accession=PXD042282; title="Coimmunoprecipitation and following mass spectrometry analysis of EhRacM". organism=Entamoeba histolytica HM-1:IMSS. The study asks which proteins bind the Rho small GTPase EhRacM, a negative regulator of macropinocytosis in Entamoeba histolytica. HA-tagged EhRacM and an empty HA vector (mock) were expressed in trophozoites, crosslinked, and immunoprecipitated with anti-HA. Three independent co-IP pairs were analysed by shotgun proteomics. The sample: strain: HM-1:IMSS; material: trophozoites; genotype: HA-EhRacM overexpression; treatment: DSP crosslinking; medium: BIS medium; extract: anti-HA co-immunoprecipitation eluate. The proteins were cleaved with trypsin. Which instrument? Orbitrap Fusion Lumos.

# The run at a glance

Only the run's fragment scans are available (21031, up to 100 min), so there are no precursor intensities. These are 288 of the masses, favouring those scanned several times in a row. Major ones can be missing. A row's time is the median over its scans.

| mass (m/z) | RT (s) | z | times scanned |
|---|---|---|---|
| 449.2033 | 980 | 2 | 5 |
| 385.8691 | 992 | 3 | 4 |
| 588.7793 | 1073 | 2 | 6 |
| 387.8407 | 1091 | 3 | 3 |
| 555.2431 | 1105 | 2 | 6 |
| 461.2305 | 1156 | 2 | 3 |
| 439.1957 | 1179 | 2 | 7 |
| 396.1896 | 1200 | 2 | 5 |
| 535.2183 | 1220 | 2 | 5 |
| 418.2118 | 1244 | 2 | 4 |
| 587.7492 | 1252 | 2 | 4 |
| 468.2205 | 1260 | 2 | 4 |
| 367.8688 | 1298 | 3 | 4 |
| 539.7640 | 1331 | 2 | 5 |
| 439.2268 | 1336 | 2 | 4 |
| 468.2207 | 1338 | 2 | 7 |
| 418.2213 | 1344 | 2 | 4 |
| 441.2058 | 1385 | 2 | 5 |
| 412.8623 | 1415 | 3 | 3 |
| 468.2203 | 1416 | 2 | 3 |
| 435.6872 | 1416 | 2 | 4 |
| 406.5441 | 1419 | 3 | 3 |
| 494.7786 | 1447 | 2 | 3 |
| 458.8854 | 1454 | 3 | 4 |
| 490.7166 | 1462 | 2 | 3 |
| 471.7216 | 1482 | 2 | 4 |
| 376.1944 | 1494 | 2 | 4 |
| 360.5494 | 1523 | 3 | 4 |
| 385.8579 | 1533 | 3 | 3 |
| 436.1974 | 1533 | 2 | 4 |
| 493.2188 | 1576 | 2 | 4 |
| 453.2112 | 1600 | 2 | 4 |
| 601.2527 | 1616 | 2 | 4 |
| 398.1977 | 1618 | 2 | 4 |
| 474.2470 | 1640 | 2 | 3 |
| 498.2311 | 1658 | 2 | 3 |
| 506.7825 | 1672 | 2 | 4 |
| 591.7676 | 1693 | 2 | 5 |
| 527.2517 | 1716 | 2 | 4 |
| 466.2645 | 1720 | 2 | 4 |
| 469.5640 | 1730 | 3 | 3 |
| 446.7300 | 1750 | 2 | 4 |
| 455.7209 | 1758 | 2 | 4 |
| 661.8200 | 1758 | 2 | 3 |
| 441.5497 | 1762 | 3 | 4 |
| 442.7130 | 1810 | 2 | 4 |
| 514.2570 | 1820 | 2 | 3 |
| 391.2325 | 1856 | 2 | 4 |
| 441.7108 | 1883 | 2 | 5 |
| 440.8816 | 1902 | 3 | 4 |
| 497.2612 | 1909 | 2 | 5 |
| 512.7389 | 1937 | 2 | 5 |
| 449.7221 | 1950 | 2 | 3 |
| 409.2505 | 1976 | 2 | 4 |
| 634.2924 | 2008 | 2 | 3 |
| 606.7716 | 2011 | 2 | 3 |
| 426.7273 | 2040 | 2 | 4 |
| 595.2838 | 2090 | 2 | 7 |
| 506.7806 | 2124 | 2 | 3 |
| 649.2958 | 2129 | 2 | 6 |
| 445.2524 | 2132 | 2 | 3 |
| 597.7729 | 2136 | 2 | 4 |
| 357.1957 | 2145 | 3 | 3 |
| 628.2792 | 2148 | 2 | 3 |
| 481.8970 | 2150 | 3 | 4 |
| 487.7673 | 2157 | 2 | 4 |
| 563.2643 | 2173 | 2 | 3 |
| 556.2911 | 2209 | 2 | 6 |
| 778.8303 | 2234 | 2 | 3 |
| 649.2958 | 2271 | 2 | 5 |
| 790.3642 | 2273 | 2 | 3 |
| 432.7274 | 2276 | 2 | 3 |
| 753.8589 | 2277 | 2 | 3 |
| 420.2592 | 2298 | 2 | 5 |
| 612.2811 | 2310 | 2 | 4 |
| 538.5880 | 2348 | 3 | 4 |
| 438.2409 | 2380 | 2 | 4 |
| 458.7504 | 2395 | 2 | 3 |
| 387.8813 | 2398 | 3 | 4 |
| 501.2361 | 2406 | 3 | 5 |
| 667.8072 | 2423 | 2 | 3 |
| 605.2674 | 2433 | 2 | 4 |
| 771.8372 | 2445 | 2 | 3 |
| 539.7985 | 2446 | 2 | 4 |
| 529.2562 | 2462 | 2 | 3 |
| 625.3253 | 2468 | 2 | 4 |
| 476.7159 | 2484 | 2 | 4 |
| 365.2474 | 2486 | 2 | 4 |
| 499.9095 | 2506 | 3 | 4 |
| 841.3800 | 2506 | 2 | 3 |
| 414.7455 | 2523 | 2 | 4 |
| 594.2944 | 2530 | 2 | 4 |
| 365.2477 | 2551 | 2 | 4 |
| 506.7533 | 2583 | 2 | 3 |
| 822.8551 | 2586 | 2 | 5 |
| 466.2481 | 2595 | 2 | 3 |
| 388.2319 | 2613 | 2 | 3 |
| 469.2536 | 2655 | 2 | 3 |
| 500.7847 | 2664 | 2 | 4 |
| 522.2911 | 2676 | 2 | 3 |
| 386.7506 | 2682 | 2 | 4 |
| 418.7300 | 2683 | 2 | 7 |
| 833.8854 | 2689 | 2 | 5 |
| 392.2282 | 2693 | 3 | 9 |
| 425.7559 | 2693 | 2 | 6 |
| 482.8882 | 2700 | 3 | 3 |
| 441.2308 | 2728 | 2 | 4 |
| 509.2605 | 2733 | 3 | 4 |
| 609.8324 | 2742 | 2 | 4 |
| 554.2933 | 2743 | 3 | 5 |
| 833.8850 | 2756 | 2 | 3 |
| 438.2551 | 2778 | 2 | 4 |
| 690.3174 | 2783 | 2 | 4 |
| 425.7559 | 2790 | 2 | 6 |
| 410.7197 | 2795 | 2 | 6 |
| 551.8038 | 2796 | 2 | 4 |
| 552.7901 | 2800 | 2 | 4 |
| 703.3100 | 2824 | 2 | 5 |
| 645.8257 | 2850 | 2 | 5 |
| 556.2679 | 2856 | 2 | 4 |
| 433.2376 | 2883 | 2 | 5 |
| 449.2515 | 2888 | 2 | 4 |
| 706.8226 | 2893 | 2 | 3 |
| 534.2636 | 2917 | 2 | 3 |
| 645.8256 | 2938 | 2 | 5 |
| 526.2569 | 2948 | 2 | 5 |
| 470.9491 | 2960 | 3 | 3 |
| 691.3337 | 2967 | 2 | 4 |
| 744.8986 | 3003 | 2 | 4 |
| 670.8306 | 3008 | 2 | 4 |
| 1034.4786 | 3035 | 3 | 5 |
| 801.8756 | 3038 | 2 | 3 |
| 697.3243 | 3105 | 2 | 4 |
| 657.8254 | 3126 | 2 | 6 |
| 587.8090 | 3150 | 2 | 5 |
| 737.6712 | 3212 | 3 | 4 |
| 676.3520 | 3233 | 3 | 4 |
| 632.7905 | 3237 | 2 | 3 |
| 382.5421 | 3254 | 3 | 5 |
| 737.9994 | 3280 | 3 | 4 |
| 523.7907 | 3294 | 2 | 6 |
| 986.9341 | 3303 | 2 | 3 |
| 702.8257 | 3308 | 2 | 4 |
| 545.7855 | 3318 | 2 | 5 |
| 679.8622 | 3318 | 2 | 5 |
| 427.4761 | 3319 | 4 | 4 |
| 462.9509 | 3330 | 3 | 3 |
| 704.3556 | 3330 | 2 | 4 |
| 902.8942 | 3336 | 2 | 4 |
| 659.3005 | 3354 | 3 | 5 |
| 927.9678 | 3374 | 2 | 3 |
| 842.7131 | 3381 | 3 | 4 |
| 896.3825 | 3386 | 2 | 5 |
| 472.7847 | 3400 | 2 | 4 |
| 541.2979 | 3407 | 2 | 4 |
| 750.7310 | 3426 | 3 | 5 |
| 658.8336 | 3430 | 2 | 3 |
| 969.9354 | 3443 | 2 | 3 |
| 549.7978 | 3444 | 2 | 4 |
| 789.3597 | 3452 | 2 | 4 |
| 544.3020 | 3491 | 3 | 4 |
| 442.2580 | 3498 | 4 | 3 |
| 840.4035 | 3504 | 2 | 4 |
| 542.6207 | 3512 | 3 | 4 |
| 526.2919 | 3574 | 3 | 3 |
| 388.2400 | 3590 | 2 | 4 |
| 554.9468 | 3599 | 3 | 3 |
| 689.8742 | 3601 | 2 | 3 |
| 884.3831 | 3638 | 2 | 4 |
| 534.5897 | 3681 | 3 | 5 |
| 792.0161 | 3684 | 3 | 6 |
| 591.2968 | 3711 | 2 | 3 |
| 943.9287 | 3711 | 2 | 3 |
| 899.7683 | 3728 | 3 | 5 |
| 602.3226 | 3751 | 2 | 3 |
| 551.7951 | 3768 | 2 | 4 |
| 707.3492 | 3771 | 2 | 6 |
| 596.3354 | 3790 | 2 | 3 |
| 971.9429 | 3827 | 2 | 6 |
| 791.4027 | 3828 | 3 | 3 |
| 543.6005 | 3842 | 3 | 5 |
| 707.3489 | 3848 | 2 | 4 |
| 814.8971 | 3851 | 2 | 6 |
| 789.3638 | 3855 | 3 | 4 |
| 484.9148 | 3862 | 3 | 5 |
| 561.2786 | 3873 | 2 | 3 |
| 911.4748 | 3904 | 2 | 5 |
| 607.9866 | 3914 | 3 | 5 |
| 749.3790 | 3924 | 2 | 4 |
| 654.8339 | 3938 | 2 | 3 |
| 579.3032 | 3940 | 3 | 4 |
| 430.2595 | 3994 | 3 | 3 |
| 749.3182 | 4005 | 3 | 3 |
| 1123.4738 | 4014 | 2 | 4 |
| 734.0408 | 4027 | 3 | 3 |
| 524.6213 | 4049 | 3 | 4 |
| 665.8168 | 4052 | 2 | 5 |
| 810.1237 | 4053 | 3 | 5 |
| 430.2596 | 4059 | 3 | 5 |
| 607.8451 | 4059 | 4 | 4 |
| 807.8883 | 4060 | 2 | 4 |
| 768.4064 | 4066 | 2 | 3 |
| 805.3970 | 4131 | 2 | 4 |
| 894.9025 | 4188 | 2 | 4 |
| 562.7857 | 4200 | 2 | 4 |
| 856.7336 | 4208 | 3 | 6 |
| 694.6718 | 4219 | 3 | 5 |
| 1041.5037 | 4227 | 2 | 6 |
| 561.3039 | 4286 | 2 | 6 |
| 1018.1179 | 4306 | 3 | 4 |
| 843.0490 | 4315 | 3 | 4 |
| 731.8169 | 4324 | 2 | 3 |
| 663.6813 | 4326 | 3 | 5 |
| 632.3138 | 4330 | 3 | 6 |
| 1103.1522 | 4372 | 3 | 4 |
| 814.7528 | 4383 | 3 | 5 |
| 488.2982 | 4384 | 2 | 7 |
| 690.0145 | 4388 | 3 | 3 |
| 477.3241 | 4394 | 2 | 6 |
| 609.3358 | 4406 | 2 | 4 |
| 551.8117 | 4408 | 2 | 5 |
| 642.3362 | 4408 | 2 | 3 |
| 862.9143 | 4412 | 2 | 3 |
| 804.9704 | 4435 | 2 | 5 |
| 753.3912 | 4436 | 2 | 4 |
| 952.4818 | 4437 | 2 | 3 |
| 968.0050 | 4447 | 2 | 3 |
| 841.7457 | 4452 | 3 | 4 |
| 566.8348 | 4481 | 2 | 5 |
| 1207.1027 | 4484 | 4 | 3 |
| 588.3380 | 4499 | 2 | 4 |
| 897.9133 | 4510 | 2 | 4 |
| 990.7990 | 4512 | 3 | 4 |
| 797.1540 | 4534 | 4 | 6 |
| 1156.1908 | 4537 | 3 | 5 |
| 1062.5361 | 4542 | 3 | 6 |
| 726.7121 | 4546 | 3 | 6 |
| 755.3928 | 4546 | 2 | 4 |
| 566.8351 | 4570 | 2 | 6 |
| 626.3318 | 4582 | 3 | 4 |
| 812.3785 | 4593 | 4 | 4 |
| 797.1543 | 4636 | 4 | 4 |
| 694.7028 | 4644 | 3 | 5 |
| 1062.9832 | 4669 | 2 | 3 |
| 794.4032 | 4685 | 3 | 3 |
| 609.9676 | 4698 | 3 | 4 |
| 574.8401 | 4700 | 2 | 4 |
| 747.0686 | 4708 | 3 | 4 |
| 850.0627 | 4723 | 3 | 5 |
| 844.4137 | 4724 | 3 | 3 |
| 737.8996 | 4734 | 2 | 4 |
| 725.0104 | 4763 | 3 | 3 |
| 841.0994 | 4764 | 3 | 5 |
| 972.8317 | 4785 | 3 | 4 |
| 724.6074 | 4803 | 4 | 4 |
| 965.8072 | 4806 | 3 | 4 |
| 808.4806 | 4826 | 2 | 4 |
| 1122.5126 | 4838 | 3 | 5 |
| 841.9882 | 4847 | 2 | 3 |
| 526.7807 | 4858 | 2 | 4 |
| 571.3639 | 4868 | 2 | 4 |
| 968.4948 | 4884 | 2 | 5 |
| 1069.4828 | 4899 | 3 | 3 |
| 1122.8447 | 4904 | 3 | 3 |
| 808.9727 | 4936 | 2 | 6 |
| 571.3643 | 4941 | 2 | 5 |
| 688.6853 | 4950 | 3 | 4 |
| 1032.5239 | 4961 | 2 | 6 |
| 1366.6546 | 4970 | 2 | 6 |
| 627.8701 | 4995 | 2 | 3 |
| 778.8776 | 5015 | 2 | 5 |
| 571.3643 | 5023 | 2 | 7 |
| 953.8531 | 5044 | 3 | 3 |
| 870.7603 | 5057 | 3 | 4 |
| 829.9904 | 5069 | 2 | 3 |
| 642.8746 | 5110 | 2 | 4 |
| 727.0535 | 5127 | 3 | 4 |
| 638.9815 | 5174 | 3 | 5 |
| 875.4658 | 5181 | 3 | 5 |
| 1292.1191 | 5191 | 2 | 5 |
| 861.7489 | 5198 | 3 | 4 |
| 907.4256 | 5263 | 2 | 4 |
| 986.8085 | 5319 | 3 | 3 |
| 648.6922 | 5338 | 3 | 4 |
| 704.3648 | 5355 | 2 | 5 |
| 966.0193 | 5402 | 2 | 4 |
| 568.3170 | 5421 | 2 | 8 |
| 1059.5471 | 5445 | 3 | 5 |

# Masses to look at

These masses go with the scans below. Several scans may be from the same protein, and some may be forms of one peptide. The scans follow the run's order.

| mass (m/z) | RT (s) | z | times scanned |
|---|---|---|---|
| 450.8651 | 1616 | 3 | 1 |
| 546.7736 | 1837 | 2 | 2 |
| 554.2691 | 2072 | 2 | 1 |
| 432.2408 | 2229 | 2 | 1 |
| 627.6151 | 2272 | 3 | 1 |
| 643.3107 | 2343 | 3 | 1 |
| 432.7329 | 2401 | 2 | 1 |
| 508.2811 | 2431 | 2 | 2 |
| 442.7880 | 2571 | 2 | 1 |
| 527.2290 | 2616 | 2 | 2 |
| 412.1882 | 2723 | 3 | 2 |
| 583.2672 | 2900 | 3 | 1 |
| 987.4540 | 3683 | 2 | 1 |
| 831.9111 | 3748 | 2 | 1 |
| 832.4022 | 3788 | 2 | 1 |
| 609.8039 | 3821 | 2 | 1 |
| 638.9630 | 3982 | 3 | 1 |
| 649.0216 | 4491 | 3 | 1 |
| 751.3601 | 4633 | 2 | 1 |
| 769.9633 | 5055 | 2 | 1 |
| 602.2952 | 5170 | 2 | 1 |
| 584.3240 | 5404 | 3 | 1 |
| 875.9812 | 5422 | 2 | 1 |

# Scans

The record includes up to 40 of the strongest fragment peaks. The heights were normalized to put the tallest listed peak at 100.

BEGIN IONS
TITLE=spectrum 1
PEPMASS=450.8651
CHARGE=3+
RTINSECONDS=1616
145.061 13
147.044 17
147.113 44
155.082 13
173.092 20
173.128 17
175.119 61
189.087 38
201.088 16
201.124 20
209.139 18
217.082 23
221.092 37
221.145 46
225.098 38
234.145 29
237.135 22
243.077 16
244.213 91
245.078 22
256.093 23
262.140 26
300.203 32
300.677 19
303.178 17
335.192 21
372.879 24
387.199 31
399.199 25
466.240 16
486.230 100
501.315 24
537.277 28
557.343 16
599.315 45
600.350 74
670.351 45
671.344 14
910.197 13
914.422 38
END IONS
ID: YGSEDEAISHDK, probability 99%
Protein: Thymidine kinase (EHI_177540, A0A8U0WPR2)
Marked peaks:
mz,ion
486.230,y4
670.351,y6
599.315,y5
147.113,y1
914.422,y8
221.092,b2
262.140,y2
399.199,y3

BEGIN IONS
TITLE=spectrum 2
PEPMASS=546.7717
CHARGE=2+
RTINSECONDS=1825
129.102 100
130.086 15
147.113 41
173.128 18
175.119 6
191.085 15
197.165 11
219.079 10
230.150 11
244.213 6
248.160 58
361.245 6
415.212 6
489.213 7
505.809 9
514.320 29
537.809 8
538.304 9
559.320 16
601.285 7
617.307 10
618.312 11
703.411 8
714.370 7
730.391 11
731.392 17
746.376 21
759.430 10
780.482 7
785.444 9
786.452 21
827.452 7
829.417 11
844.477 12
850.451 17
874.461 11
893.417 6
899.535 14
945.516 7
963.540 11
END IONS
ID: M[Oxidation]ADSIANGAVK, probability 99%
Protein: Uncharacterized protein (EHI_114330, C4M8M8)
Marked peaks:
mz,ion
129.102,y1-H2O
147.113,y1
559.320,y6
130.086,y1-NH3
191.085,a2
874.461,y9
219.079,b2
759.430,y8

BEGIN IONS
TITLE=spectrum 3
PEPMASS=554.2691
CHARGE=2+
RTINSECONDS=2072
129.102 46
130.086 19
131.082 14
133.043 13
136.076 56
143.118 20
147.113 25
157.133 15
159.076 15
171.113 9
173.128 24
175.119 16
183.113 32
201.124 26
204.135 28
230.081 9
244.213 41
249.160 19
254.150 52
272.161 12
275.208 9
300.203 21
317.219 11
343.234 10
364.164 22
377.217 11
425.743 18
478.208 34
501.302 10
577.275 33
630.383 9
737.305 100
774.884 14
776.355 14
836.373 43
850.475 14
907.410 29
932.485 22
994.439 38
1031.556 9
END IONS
ID: LSAVC[Carbamidomethyl]VNC[Carbamidomethyl]GK, probability 99%
Protein: Thymidine kinase (EHI_177540, A0A8U0WPR2)
Marked peaks:
mz,ion
737.305,y6
254.150,b3-H2O
129.102,y1-H2O
836.373,y7
994.439,y9
478.208,y4
577.275,y5
183.113,b2-H2O
907.410,y8
204.135,y2
201.124,b2
147.113,y1
173.128,a2
364.164,y3
143.118,internal AV-CO
130.086,y1-NH3
159.076,internal SA
131.082,internal SA-CO
133.043,immonium C(cam)
272.161,b3
171.113,internal AV

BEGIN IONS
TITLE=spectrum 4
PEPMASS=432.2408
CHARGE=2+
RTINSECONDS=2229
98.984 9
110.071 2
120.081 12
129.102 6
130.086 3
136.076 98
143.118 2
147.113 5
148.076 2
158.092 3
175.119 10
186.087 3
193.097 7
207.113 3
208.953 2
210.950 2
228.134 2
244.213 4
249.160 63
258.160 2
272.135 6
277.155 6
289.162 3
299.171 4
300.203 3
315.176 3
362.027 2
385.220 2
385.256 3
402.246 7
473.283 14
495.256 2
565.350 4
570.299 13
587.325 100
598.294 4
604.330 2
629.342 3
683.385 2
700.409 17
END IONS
ID: YINALNR, probability 99%
Protein: Ribosomal protein L15 (EHI_020300, C4M7U2)
Marked peaks:
mz,ion
587.325,y5
136.076,immonium Y
249.160,a2
700.409,y6
473.283,y4
570.299,y5-NH3
175.119,y1
402.246,y3
272.135,y2-NH3
277.155,b2
299.171,internal INA
158.092,y1-NH3
289.162,y2
186.087,internal NA
385.220,y3-NH3
228.134,internal IN
683.385,y6-NH3

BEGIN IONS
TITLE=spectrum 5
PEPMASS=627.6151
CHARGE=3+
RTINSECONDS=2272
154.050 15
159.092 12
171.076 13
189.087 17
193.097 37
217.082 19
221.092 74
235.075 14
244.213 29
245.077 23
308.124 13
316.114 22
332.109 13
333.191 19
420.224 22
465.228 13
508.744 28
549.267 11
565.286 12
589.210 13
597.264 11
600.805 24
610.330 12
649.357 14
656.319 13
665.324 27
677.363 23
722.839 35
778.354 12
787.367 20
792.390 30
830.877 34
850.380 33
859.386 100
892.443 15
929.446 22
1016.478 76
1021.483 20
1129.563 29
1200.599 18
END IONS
Against scan 1, this peptide measures about 530.25 Da heavier. Recurring here: that scan's b2. Moved by the same mass: that scan's y1 to 677.363 (y5 here), y2 to 792.390 (y6 here), y3 to 929.446 (y7 here), y4 to 1016.478 (y8 here), y5 to 1129.563 (y9 here).
ID: YGSEDEAISHDKESWK, probability 99%
Protein: Thymidine kinase (EHI_177540, A0A8U0WPR2)
Marked peaks:
mz,ion
859.386,y15++
1016.478,y8
221.092,b2
193.097,a2
722.839,y12++
830.877,y14++
850.380,y15-H2O++
792.390,y6
1129.563,y9
508.744,y8++
665.324,y11++
600.805,y10++
245.077,internal ED
677.363,y5
929.446,y7
420.224,y3
316.114,internal DEA
787.367,y13++
333.191,y2
217.082,internal SE
1200.599,y10
189.087,internal SE-CO
332.109,internal SED
465.228,y7++
308.124,b3
656.319,y11-H2O++
565.286,y9++
778.354,y13-H2O++
159.092,immonium W
549.267,y4

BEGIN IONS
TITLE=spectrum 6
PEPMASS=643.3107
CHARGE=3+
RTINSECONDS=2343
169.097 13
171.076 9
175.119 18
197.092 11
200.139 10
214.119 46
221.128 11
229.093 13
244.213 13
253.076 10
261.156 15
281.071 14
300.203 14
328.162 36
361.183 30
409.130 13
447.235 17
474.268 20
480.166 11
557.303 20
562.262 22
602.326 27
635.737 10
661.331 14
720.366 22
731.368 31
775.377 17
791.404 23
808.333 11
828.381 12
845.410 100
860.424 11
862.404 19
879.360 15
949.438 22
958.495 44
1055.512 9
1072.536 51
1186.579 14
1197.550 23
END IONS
ID: KVQNSYASTSSNVDWNK, probability 99%
Protein: Uncharacterized protein (EHI_114330, C4M8M8)
Marked peaks:
mz,ion
791.404,b7
562.262,y4
720.366,b6
949.438,y8
557.303,b5
862.404,y7
775.377,y6
447.235,y3
261.156,y2
661.331,y5
860.424,b8-H2O

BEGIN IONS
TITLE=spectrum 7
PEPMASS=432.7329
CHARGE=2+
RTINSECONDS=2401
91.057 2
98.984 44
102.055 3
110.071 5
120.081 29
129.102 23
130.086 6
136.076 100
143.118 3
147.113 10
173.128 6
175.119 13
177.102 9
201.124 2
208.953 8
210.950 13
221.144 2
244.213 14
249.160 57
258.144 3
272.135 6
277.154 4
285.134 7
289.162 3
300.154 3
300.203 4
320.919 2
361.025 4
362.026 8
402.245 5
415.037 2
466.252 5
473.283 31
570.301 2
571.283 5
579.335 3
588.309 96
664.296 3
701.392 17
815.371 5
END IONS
Against scan 4, the neutral mass is about 0.98 Da heavier. Recurring here: scan 4's b2, y1, y2, y3 and y4. Shifted by that mass: that scan's y5 to 588.309, y6 to 701.392.
ID: YIN[Deamidated]ALNR, probability 99%
Protein: Ribosomal protein L15 (EHI_020300, C4M7U2)
Marked peaks:
mz,ion
136.076,immonium Y
588.309,y5
249.160,a2
473.283,y4
701.392,y6
175.119,y1
272.135,y2-NH3
571.283,y5-NH3
402.245,y3
277.154,b2
289.162,y2
300.154,internal IN[Deamidated]A

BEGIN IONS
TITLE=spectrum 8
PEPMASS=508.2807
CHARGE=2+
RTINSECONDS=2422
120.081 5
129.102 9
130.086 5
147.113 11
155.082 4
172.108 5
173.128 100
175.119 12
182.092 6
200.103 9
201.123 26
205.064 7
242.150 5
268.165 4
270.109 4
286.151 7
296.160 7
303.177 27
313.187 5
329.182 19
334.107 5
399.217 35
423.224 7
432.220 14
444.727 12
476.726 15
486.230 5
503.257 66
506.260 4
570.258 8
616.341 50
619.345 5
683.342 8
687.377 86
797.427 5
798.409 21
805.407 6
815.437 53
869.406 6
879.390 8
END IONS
ID: SLQAIAEQR, probability 99%
Protein: Ribosomal protein L15 (EHI_020300, C4M7U2)
Marked peaks:
mz,ion
173.128,a2
687.377,y6
503.257,y4
815.437,y7
616.341,y5
399.217,y7-H2O++
303.177,y2
201.123,b2
798.409,y7-NH3
329.182,b3
432.220,y3
175.119,y1
200.103,internal QA
286.151,y2-NH3
172.108,internal QA-CO
242.150,internal LQ
486.230,y4-NH3
313.187,internal LQA
797.427,y7-H2O
Likely co-fragmented peptide: M[Oxidation]GEIM[Oxidation]FEK, 2+, precursor 508.73. Ions: y1 147.113, b2 205.064, b3 334.107, y3 423.224, y4 570.258, y5 683.342, y7 869.406

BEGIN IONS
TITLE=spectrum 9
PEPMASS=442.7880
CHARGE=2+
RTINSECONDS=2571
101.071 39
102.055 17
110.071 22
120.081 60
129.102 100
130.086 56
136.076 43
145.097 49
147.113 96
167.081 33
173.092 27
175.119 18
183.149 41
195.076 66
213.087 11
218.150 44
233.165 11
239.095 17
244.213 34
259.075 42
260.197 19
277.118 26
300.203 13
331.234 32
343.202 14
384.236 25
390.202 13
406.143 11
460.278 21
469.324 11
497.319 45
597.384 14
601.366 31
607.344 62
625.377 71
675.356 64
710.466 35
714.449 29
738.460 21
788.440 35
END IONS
ID: RNLLQLK, probability 90%
Protein: Ribosomal protein L15 (EHI_020300, C4M7U2)
Marked peaks:
mz,ion
129.102,y1-H2O
147.113,y1
625.377,b5
130.086,y1-NH3
497.319,b4
101.071,immonium Q
710.466,a6
384.236,b3
738.460,b6
260.197,y2
597.384,a5
469.324,a4

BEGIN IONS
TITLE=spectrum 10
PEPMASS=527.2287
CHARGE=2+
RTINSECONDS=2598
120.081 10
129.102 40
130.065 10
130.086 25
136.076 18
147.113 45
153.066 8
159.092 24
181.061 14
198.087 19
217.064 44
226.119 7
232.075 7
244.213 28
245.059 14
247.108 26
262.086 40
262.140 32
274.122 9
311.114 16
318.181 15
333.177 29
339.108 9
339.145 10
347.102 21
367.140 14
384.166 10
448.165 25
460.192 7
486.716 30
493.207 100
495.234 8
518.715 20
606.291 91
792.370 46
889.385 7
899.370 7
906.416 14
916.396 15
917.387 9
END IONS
ID: M[Oxidation]NWIC[Carbamidomethyl]ADK, probability 99%
Protein: Ribosomal protein L15 (EHI_020300, C4M7U2)
Marked peaks:
mz,ion
493.207,y4
606.291,y5
792.370,y6
147.113,y1
129.102,y1-H2O
262.086,b2
262.140,y2
333.177,y3
247.108,y4++
448.165,b3
130.086,y1-NH3
159.092,immonium W
347.102,internal C[Carbamidomethyl]AD
518.715,prec-NH3++
198.087,b2-CH4SO
906.416,y7
245.059,b2-NH3
384.166,b3-CH4SO
274.122,internal IC[Carbamidomethyl]
889.385,y7-NH3
232.075,internal C[Carbamidomethyl]A

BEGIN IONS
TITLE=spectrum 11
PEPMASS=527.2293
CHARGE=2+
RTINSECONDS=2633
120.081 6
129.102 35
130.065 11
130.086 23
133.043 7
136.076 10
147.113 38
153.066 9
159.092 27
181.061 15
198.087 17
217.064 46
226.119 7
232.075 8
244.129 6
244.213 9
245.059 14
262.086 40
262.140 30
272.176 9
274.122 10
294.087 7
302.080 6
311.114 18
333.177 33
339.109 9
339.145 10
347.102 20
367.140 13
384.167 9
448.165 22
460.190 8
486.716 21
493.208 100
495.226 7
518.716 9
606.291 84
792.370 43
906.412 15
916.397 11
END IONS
The same precursor as scan 10. Recurring here: scan 10's b3, y1, y2, y3, y4, y5, y6 and y7.
ID: M[Oxidation]NWIC[Carbamidomethyl]ADK, probability 99%
Protein: Ribosomal protein L15 (EHI_020300, C4M7U2)
Marked peaks:
mz,ion
493.208,y4
606.291,y5
792.370,y6
262.086,b2
147.113,y1
129.102,y1-H2O
333.177,y3
262.140,y2
159.092,immonium W
130.086,y1-NH3
448.165,b3
347.102,internal C[Carbamidomethyl]AD
198.087,b2-CH4SO
906.412,y7
245.059,b2-NH3
274.122,internal IC[Carbamidomethyl]
518.716,prec-NH3++
384.167,b3-CH4SO
232.075,internal C[Carbamidomethyl]A
495.226,prec-CH4SO++
133.043,immonium C(cam)
244.129,y2-H2O

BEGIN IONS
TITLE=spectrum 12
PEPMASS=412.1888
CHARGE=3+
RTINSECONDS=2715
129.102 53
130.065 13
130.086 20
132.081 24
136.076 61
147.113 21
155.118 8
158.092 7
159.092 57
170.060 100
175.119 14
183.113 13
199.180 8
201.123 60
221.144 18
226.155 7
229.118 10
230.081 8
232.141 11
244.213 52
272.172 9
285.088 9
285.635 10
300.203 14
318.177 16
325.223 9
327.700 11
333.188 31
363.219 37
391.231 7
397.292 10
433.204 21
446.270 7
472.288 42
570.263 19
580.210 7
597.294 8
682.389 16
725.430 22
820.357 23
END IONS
ID: no reliable match

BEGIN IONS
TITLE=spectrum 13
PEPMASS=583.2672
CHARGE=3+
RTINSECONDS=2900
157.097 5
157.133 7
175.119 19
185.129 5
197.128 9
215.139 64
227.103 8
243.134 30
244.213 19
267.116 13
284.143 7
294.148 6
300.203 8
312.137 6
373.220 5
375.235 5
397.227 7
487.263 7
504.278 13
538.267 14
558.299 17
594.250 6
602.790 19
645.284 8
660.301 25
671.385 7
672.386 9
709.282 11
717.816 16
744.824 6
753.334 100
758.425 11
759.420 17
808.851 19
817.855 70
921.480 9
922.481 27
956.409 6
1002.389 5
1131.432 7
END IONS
ID: IEADDEWRNDELSR, probability 99%
Protein: Uncharacterized protein (EHI_114330, C4M8M8)
Marked peaks:
mz,ion
753.334,y12++
817.855,y13++
215.139,a2
243.134,b2
660.301,y10++
808.851,y13-H2O++
602.790,y9++
175.119,y1
717.816,y11++
538.267,y8++
504.278,y4
744.824,y12-NH3++
375.235,y3
Likely co-fragmented peptide: EIYSIANPTR, 2+, precursor 582.31. Ions: y3 373.220, y4 487.263, y5 558.299, y6 671.385, y8 921.480

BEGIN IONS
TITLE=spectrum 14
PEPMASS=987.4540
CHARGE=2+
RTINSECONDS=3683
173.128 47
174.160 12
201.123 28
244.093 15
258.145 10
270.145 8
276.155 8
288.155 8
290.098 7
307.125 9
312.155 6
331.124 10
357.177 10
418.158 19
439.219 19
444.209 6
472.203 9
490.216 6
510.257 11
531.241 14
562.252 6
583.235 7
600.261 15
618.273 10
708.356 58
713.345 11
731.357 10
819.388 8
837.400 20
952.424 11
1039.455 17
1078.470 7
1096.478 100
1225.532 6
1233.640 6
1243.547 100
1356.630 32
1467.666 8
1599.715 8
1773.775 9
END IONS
ID: SISSDQLFGSDEPTAYEK, probability 99%
Protein: Uncharacterized protein (EHI_114330, C4M8M8)
Marked peaks:
mz,ion
1243.547,y11
1096.478,y10
708.356,y6
173.128,a2
1356.630,y12
201.123,b2
837.400,y7
439.219,y3
418.158,internal SSDQ
1039.455,y9
600.261,b6-H2O
244.093,internal DQ
952.424,y8
713.345,b7-H2O
510.257,y4
731.357,b7
357.177,b4-H2O
331.124,internal SDQ
258.145,y2-H2O
618.273,b6
1773.775,y16
472.203,b5-H2O
819.388,y7-H2O
288.155,b3
276.155,y2
270.145,b3-H2O
1599.715,y14
1467.666,y13-NH3
1078.470,y10-H2O
290.098,internal SSD
490.216,b5
562.252,internal PTAYE
444.209,internal SDQL
1225.532,y11-H2O

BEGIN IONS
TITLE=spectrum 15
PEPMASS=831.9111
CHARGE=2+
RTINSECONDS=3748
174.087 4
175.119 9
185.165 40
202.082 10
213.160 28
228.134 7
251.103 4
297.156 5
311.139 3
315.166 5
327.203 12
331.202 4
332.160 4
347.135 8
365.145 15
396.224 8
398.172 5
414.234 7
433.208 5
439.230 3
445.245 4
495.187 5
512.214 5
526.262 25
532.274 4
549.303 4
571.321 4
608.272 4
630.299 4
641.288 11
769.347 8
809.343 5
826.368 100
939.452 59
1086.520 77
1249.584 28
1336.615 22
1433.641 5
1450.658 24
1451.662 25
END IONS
ID: VLNSYFIGQDSTYR, probability 99%
Protein: Ribosomal protein L15 (EHI_020300, C4M7U2)
Marked peaks:
mz,ion
826.368,y7
1086.520,y9
939.452,y8
185.165,a2
1249.584,y10
213.160,b2
526.262,y4
1451.662,y12 isotope
1450.658,y12
1336.615,y11
365.145,internal NSY
327.203,b3
641.288,y5
202.082,internal NS
175.119,y1
347.135,internal NSY-H2O
769.347,y6
396.224,b4-H2O
228.134,internal LN
414.234,b4
512.214,internal NSYF
398.172,internal SYF
809.343,y7-NH3
315.166,internal LNS
1433.641,y12-NH3
297.156,internal LNS-H2O
174.087,internal NS-CO
251.103,internal SY
311.139,internal YF
439.230,y3

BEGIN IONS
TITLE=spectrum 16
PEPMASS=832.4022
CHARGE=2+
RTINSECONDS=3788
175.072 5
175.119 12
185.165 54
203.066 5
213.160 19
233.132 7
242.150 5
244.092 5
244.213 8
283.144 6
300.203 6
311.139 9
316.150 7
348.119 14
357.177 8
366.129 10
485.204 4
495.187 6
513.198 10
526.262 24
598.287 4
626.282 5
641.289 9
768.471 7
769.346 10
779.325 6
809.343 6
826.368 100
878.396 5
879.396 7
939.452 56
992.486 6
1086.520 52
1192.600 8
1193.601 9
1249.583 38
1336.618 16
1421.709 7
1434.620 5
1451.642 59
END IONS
Compared with scan 15, this peptide measures about 0.98 Da heavier. Recurring here: that scan's y4, y5, y6, y7, y8, y9, y10 and y11. Shifted by that mass: scan 15's y12 to 1451.642.
ID: VLN[Deamidated]SYFIGQDSTYR, probability 99%
Protein: Ribosomal protein L15 (EHI_020300, C4M7U2)
Marked peaks:
mz,ion
826.368,y7
1451.642,y12
939.452,y8
185.165,a2
1086.520,y9
1249.583,y10
526.262,y4
213.160,b2
1336.618,y11
348.119,internal N[Deamidated]SY-H2O
175.119,y1
769.346,y6
366.129,internal N[Deamidated]SY
513.198,internal N[Deamidated]SYF
641.289,y5
311.139,internal YF
316.150,internal LN[Deamidated]S
283.144,internal YF-CO
809.343,y7-NH3
1434.620,y12-NH3
244.092,internal QD
203.066,internal N[Deamidated]S
175.072,internal N[Deamidated]S-CO

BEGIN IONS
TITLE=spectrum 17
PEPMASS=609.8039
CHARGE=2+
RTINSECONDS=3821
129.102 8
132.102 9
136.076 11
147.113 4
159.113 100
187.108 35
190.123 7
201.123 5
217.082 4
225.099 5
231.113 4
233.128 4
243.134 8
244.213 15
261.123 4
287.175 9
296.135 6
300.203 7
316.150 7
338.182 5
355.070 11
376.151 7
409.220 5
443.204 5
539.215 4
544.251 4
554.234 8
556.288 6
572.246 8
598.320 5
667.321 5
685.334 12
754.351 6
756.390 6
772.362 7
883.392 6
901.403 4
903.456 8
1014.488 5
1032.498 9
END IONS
ID: SVEFASHISEL, probability 99%
Protein: Thymidine kinase (EHI_177540, A0A8U0WPR2)
Marked peaks:
mz,ion
159.113,a2
187.108,b2
1032.498,y9
132.102,y1
903.456,y8
243.134,y2-H2O
316.150,b3
296.135,internal ASH
756.390,y7
598.320,y5
201.123,internal IS
338.182,internal SHI
225.099,internal SH
1014.488,y9-H2O
409.220,internal ASHI
443.204,internal FASH
217.082,internal SE
544.251,b10++

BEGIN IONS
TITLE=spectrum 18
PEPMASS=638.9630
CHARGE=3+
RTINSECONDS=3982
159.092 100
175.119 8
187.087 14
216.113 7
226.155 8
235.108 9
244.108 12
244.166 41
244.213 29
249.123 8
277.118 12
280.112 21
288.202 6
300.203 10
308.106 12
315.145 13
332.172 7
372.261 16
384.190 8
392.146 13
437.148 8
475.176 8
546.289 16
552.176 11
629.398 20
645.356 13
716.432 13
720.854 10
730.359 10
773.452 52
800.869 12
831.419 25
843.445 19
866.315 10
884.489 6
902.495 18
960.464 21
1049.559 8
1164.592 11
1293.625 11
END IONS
ID: AGWC[Carbamidomethyl]FEDFEGSGSIKPK, probability 99%
Protein: Uncharacterized protein (EHI_114330, C4M8M8)
Marked peaks:
mz,ion
159.092,immonium W
773.452,y8
244.166,y2
280.112,internal C[Carbamidomethyl]F-CO
629.398,y6
902.495,y9
372.261,y3
716.432,y7
392.146,internal FED
315.145,b3
244.108,internal GW
308.106,internal C[Carbamidomethyl]F
800.869,y14++
277.118,internal FE
552.176,internal C[Carbamidomethyl]FED
1164.592,y11
1293.625,y12
866.315,b7
720.854,y13++
249.123,internal FE-CO
1049.559,y10
226.155,y2-H2O
475.176,b4
437.148,internal C[Carbamidomethyl]FE
216.113,internal GW-CO
884.489,y9-H2O
Likely co-fragmented peptide: IKEETEIIEGEVEELR, 3+, precursor 639.33. Ions: y1 175.119, y2 288.202, y4 546.289, y5 645.356, b6 730.359, y7 831.419, b7 843.445, y8 960.464

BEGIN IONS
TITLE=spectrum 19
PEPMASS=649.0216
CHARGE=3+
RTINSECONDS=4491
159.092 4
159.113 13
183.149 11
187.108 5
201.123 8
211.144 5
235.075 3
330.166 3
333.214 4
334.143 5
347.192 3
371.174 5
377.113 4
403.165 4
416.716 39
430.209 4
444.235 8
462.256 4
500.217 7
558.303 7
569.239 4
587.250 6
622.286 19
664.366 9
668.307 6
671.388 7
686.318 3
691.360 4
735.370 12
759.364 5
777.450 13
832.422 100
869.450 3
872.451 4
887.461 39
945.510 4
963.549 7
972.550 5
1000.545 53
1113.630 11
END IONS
ID: KPFGQITDLIPLC[Carbamidomethyl]ESVK, probability 99%
Protein: Thymidine kinase (EHI_177540, A0A8U0WPR2)
Marked peaks:
mz,ion
832.422,y7
1000.545,b9
887.461,b8
416.716,y7++
622.286,y5
735.370,y6
1113.630,b10
183.149,internal IP-CO
444.235,b8++
500.217,internal PLC[Carbamidomethyl]E
558.303,b5
671.388,b6
587.250,internal PLC[Carbamidomethyl]ES
211.144,internal IP
972.550,a9
371.174,internal PLC[Carbamidomethyl]
430.209,internal PFGQ
333.214,y3
462.256,y4
945.510,y8
377.113,internal C[Carbamidomethyl]ES
403.165,internal LC[Carbamidomethyl]E
686.318,internal PLC[Carbamidomethyl]ESV
869.450,b8-H2O
330.166,internal ITD
Likely co-fragmented peptide: SVM[Oxidation]SVIGFLAEK, 2+, precursor 648.85. Ions: b2 187.108, b3 334.143, y3 347.192, y6 664.366, y7 777.450, y9 963.549

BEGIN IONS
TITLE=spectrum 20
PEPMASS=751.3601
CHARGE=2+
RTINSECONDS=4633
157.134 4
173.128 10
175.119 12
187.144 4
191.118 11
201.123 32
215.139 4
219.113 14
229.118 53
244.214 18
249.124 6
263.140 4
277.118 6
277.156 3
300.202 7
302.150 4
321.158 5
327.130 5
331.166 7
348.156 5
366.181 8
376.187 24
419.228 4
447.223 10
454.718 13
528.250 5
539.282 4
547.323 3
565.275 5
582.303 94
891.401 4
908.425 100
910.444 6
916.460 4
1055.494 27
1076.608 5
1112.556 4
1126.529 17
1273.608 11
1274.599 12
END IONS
ID: VEFAFPNDPFYR, probability 99%
Protein: Vacuolar protein sorting-associated protein 45B, putative (EHI_151710, A0A8U0WPQ3)
Marked peaks:
mz,ion
908.425,y7
582.303,y4
229.118,b2
201.123,a2
1055.494,y8
376.187,b3
1126.529,y9
219.113,internal FA
454.718,y7++
175.119,y1
191.118,internal FA-CO
1273.608,y10
447.223,b4
366.181,internal FAF
249.124,internal EF-CO
277.118,internal EF
348.156,internal EFA
528.250,y8++
327.130,internal PND
321.158,y2-NH3
565.275,y4-NH3
419.228,a4
891.401,y7-NH3

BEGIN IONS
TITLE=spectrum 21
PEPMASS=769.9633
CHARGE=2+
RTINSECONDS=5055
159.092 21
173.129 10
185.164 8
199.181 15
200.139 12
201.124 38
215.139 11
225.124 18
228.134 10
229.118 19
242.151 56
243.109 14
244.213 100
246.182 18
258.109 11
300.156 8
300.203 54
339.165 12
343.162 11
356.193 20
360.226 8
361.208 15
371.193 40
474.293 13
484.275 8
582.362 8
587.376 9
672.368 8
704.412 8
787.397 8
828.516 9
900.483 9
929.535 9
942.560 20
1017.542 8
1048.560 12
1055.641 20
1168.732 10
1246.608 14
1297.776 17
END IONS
ID: LQEILNQLLIDVK, probability 99%
Protein: Uncharacterized protein (EHI_027540, C4M1U2)
Marked peaks:
mz,ion
242.151,b2
371.193,b3
942.560,y8
356.193,internal LNQ
1055.641,y9
246.182,y2
225.124,b2-NH3
1297.776,y11
361.208,y3
474.293,y4
1168.732,y10
828.516,y7
587.376,y5
704.412,y12-H2O++
484.275,b4

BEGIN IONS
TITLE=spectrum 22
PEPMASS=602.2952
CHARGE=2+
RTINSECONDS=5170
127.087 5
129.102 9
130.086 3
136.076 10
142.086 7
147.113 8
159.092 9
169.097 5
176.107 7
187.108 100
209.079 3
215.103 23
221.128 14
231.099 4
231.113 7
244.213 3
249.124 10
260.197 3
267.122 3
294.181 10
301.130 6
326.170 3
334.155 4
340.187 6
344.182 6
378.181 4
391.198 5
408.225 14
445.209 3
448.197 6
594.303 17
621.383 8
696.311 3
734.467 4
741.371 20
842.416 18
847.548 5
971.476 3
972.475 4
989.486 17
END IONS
ID: DVFTFWNFK, probability 99%
Protein: Transmembrane protein (EHI_153730, C4LSF3)
Marked peaks:
mz,ion
187.108,a2
215.103,b2
741.371,y5
842.416,y6
594.303,y4
989.486,y7
221.128,internal FT-CO
408.225,y3
249.124,internal FT
294.181,y2
159.092,immonium W
129.102,y1-H2O
147.113,y1
231.113,internal FT-H2O
448.197,internal FWN
301.130,internal WN
391.198,y3-NH3
334.155,internal FW
445.209,b4-H2O
971.476,y7-H2O
130.086,y1-NH3

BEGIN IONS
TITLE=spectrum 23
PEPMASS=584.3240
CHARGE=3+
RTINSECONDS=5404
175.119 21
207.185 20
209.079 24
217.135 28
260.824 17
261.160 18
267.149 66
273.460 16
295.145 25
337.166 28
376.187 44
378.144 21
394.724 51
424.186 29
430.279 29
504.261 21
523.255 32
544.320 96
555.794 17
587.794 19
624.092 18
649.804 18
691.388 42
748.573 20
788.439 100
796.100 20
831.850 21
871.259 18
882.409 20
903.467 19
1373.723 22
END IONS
ID: FFEVILVDPFNAAIR, probability 99%
Protein: Ribosomal protein L15 (EHI_020300, C4M7U2)
Marked peaks:
mz,ion
788.439,y7
544.320,y5
267.149,a2
394.724,y7++
376.187,internal FEV
691.388,y6
523.255,b4
424.186,b3
430.279,y4
295.145,b2
175.119,y1
903.467,y8

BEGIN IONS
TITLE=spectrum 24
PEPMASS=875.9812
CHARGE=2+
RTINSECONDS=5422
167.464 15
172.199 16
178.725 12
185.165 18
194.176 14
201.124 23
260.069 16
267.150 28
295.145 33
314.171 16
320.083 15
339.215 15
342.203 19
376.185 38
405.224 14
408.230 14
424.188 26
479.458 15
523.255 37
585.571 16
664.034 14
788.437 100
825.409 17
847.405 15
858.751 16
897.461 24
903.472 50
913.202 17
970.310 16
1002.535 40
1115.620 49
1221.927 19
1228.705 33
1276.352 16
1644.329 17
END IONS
The same neutral mass as scan 23, in a different charge state and at about the same time. Recurring here: that scan's b2, b3, b4, y7 and y8.
ID: FFEVILVDPFNAAIR, probability 99%
Protein: Ribosomal protein L15 (EHI_020300, C4M7U2)
Marked peaks:
mz,ion
788.437,y7
903.472,y8
1115.620,y10
1002.535,y9
376.185,internal FEV
523.255,b4
1228.705,y11
295.145,b2
267.150,a2
424.188,b3
342.203,internal EVI

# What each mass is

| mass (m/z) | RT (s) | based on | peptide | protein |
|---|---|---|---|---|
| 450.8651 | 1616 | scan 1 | YGSEDEAISHDK | Thymidine kinase (A0A8U0WPR2) |
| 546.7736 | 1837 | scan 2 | M[Oxidation]ADSIANGAVK | Uncharacterized protein (C4M8M8) |
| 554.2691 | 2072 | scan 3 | LSAVC[Carbamidomethyl]VNC[Carbamidomethyl]GK | Thymidine kinase (A0A8U0WPR2) |
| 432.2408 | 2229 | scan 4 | YINALNR | Ribosomal protein L15 (C4M7U2) |
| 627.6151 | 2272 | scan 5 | YGSEDEAISHDKESWK | Thymidine kinase (A0A8U0WPR2) |
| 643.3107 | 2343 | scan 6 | KVQNSYASTSSNVDWNK | Uncharacterized protein (C4M8M8) |
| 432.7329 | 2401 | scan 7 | YIN[Deamidated]ALNR | Ribosomal protein L15 (C4M7U2) |
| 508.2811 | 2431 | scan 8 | SLQAIAEQR | Ribosomal protein L15 (C4M7U2) |
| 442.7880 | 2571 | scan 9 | RNLLQLK | Ribosomal protein L15 (C4M7U2) |
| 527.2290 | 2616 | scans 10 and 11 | M[Oxidation]NWIC[Carbamidomethyl]ADK | Ribosomal protein L15 (C4M7U2) |
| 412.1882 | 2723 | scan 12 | not assigned | - |
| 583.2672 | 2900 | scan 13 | IEADDEWRNDELSR | Uncharacterized protein (C4M8M8) |
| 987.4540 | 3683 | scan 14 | SISSDQLFGSDEPTAYEK | Uncharacterized protein (C4M8M8) |
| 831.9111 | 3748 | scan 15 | VLNSYFIGQDSTYR | Ribosomal protein L15 (C4M7U2) |
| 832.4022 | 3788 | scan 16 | VLN[Deamidated]SYFIGQDSTYR | Ribosomal protein L15 (C4M7U2) |
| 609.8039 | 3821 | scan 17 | SVEFASHISEL | Thymidine kinase (A0A8U0WPR2) |
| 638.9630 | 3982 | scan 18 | AGWC[Carbamidomethyl]FEDFEGSGSIKPK | Uncharacterized protein (C4M8M8) |
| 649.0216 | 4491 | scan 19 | KPFGQITDLIPLC[Carbamidomethyl]ESVK | Thymidine kinase (A0A8U0WPR2) |
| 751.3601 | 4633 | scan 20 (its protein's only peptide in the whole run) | VEFAFPNDPFYR | Vacuolar protein sorting-associated protein 45B, putative (A0A8U0WPQ3) (rests on one peptide) |
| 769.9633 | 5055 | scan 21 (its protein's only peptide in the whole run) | LQEILNQLLIDVK | Uncharacterized protein (C4M1U2) (rests on one peptide) |
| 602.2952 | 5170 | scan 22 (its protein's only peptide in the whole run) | DVFTFWNFK | Transmembrane protein (C4LSF3) (rests on one peptide) |
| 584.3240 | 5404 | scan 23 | FFEVILVDPFNAAIR | Ribosomal protein L15 (C4M7U2) |
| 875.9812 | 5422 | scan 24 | FFEVILVDPFNAAIR | Ribosomal protein L15 (C4M7U2) |

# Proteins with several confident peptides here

- Scans 1, 3, 5, 17 and 19: 5 peptides of Thymidine kinase (EHI_177540, A0A8U0WPR2). These scans cover residues 66-81, 138-154, 156-165 and 208-218 of its 218 residues.
- Scans 2, 6, 13, 14 and 18: 5 peptides of Uncharacterized protein (EHI_114330, C4M8M8). These scans cover residues 86-102, 121-137, 143-160 and 189-213 of its 225 residues.
- Scans 4, 7, 8, 9, 10, 11, 15, 16, 23 and 24: 6 peptides of Ribosomal protein L15 (EHI_020300, C4M7U2). These scans cover residues 6-12, 97-105, 115-143, 148-155 and 195-201 of its 205 residues.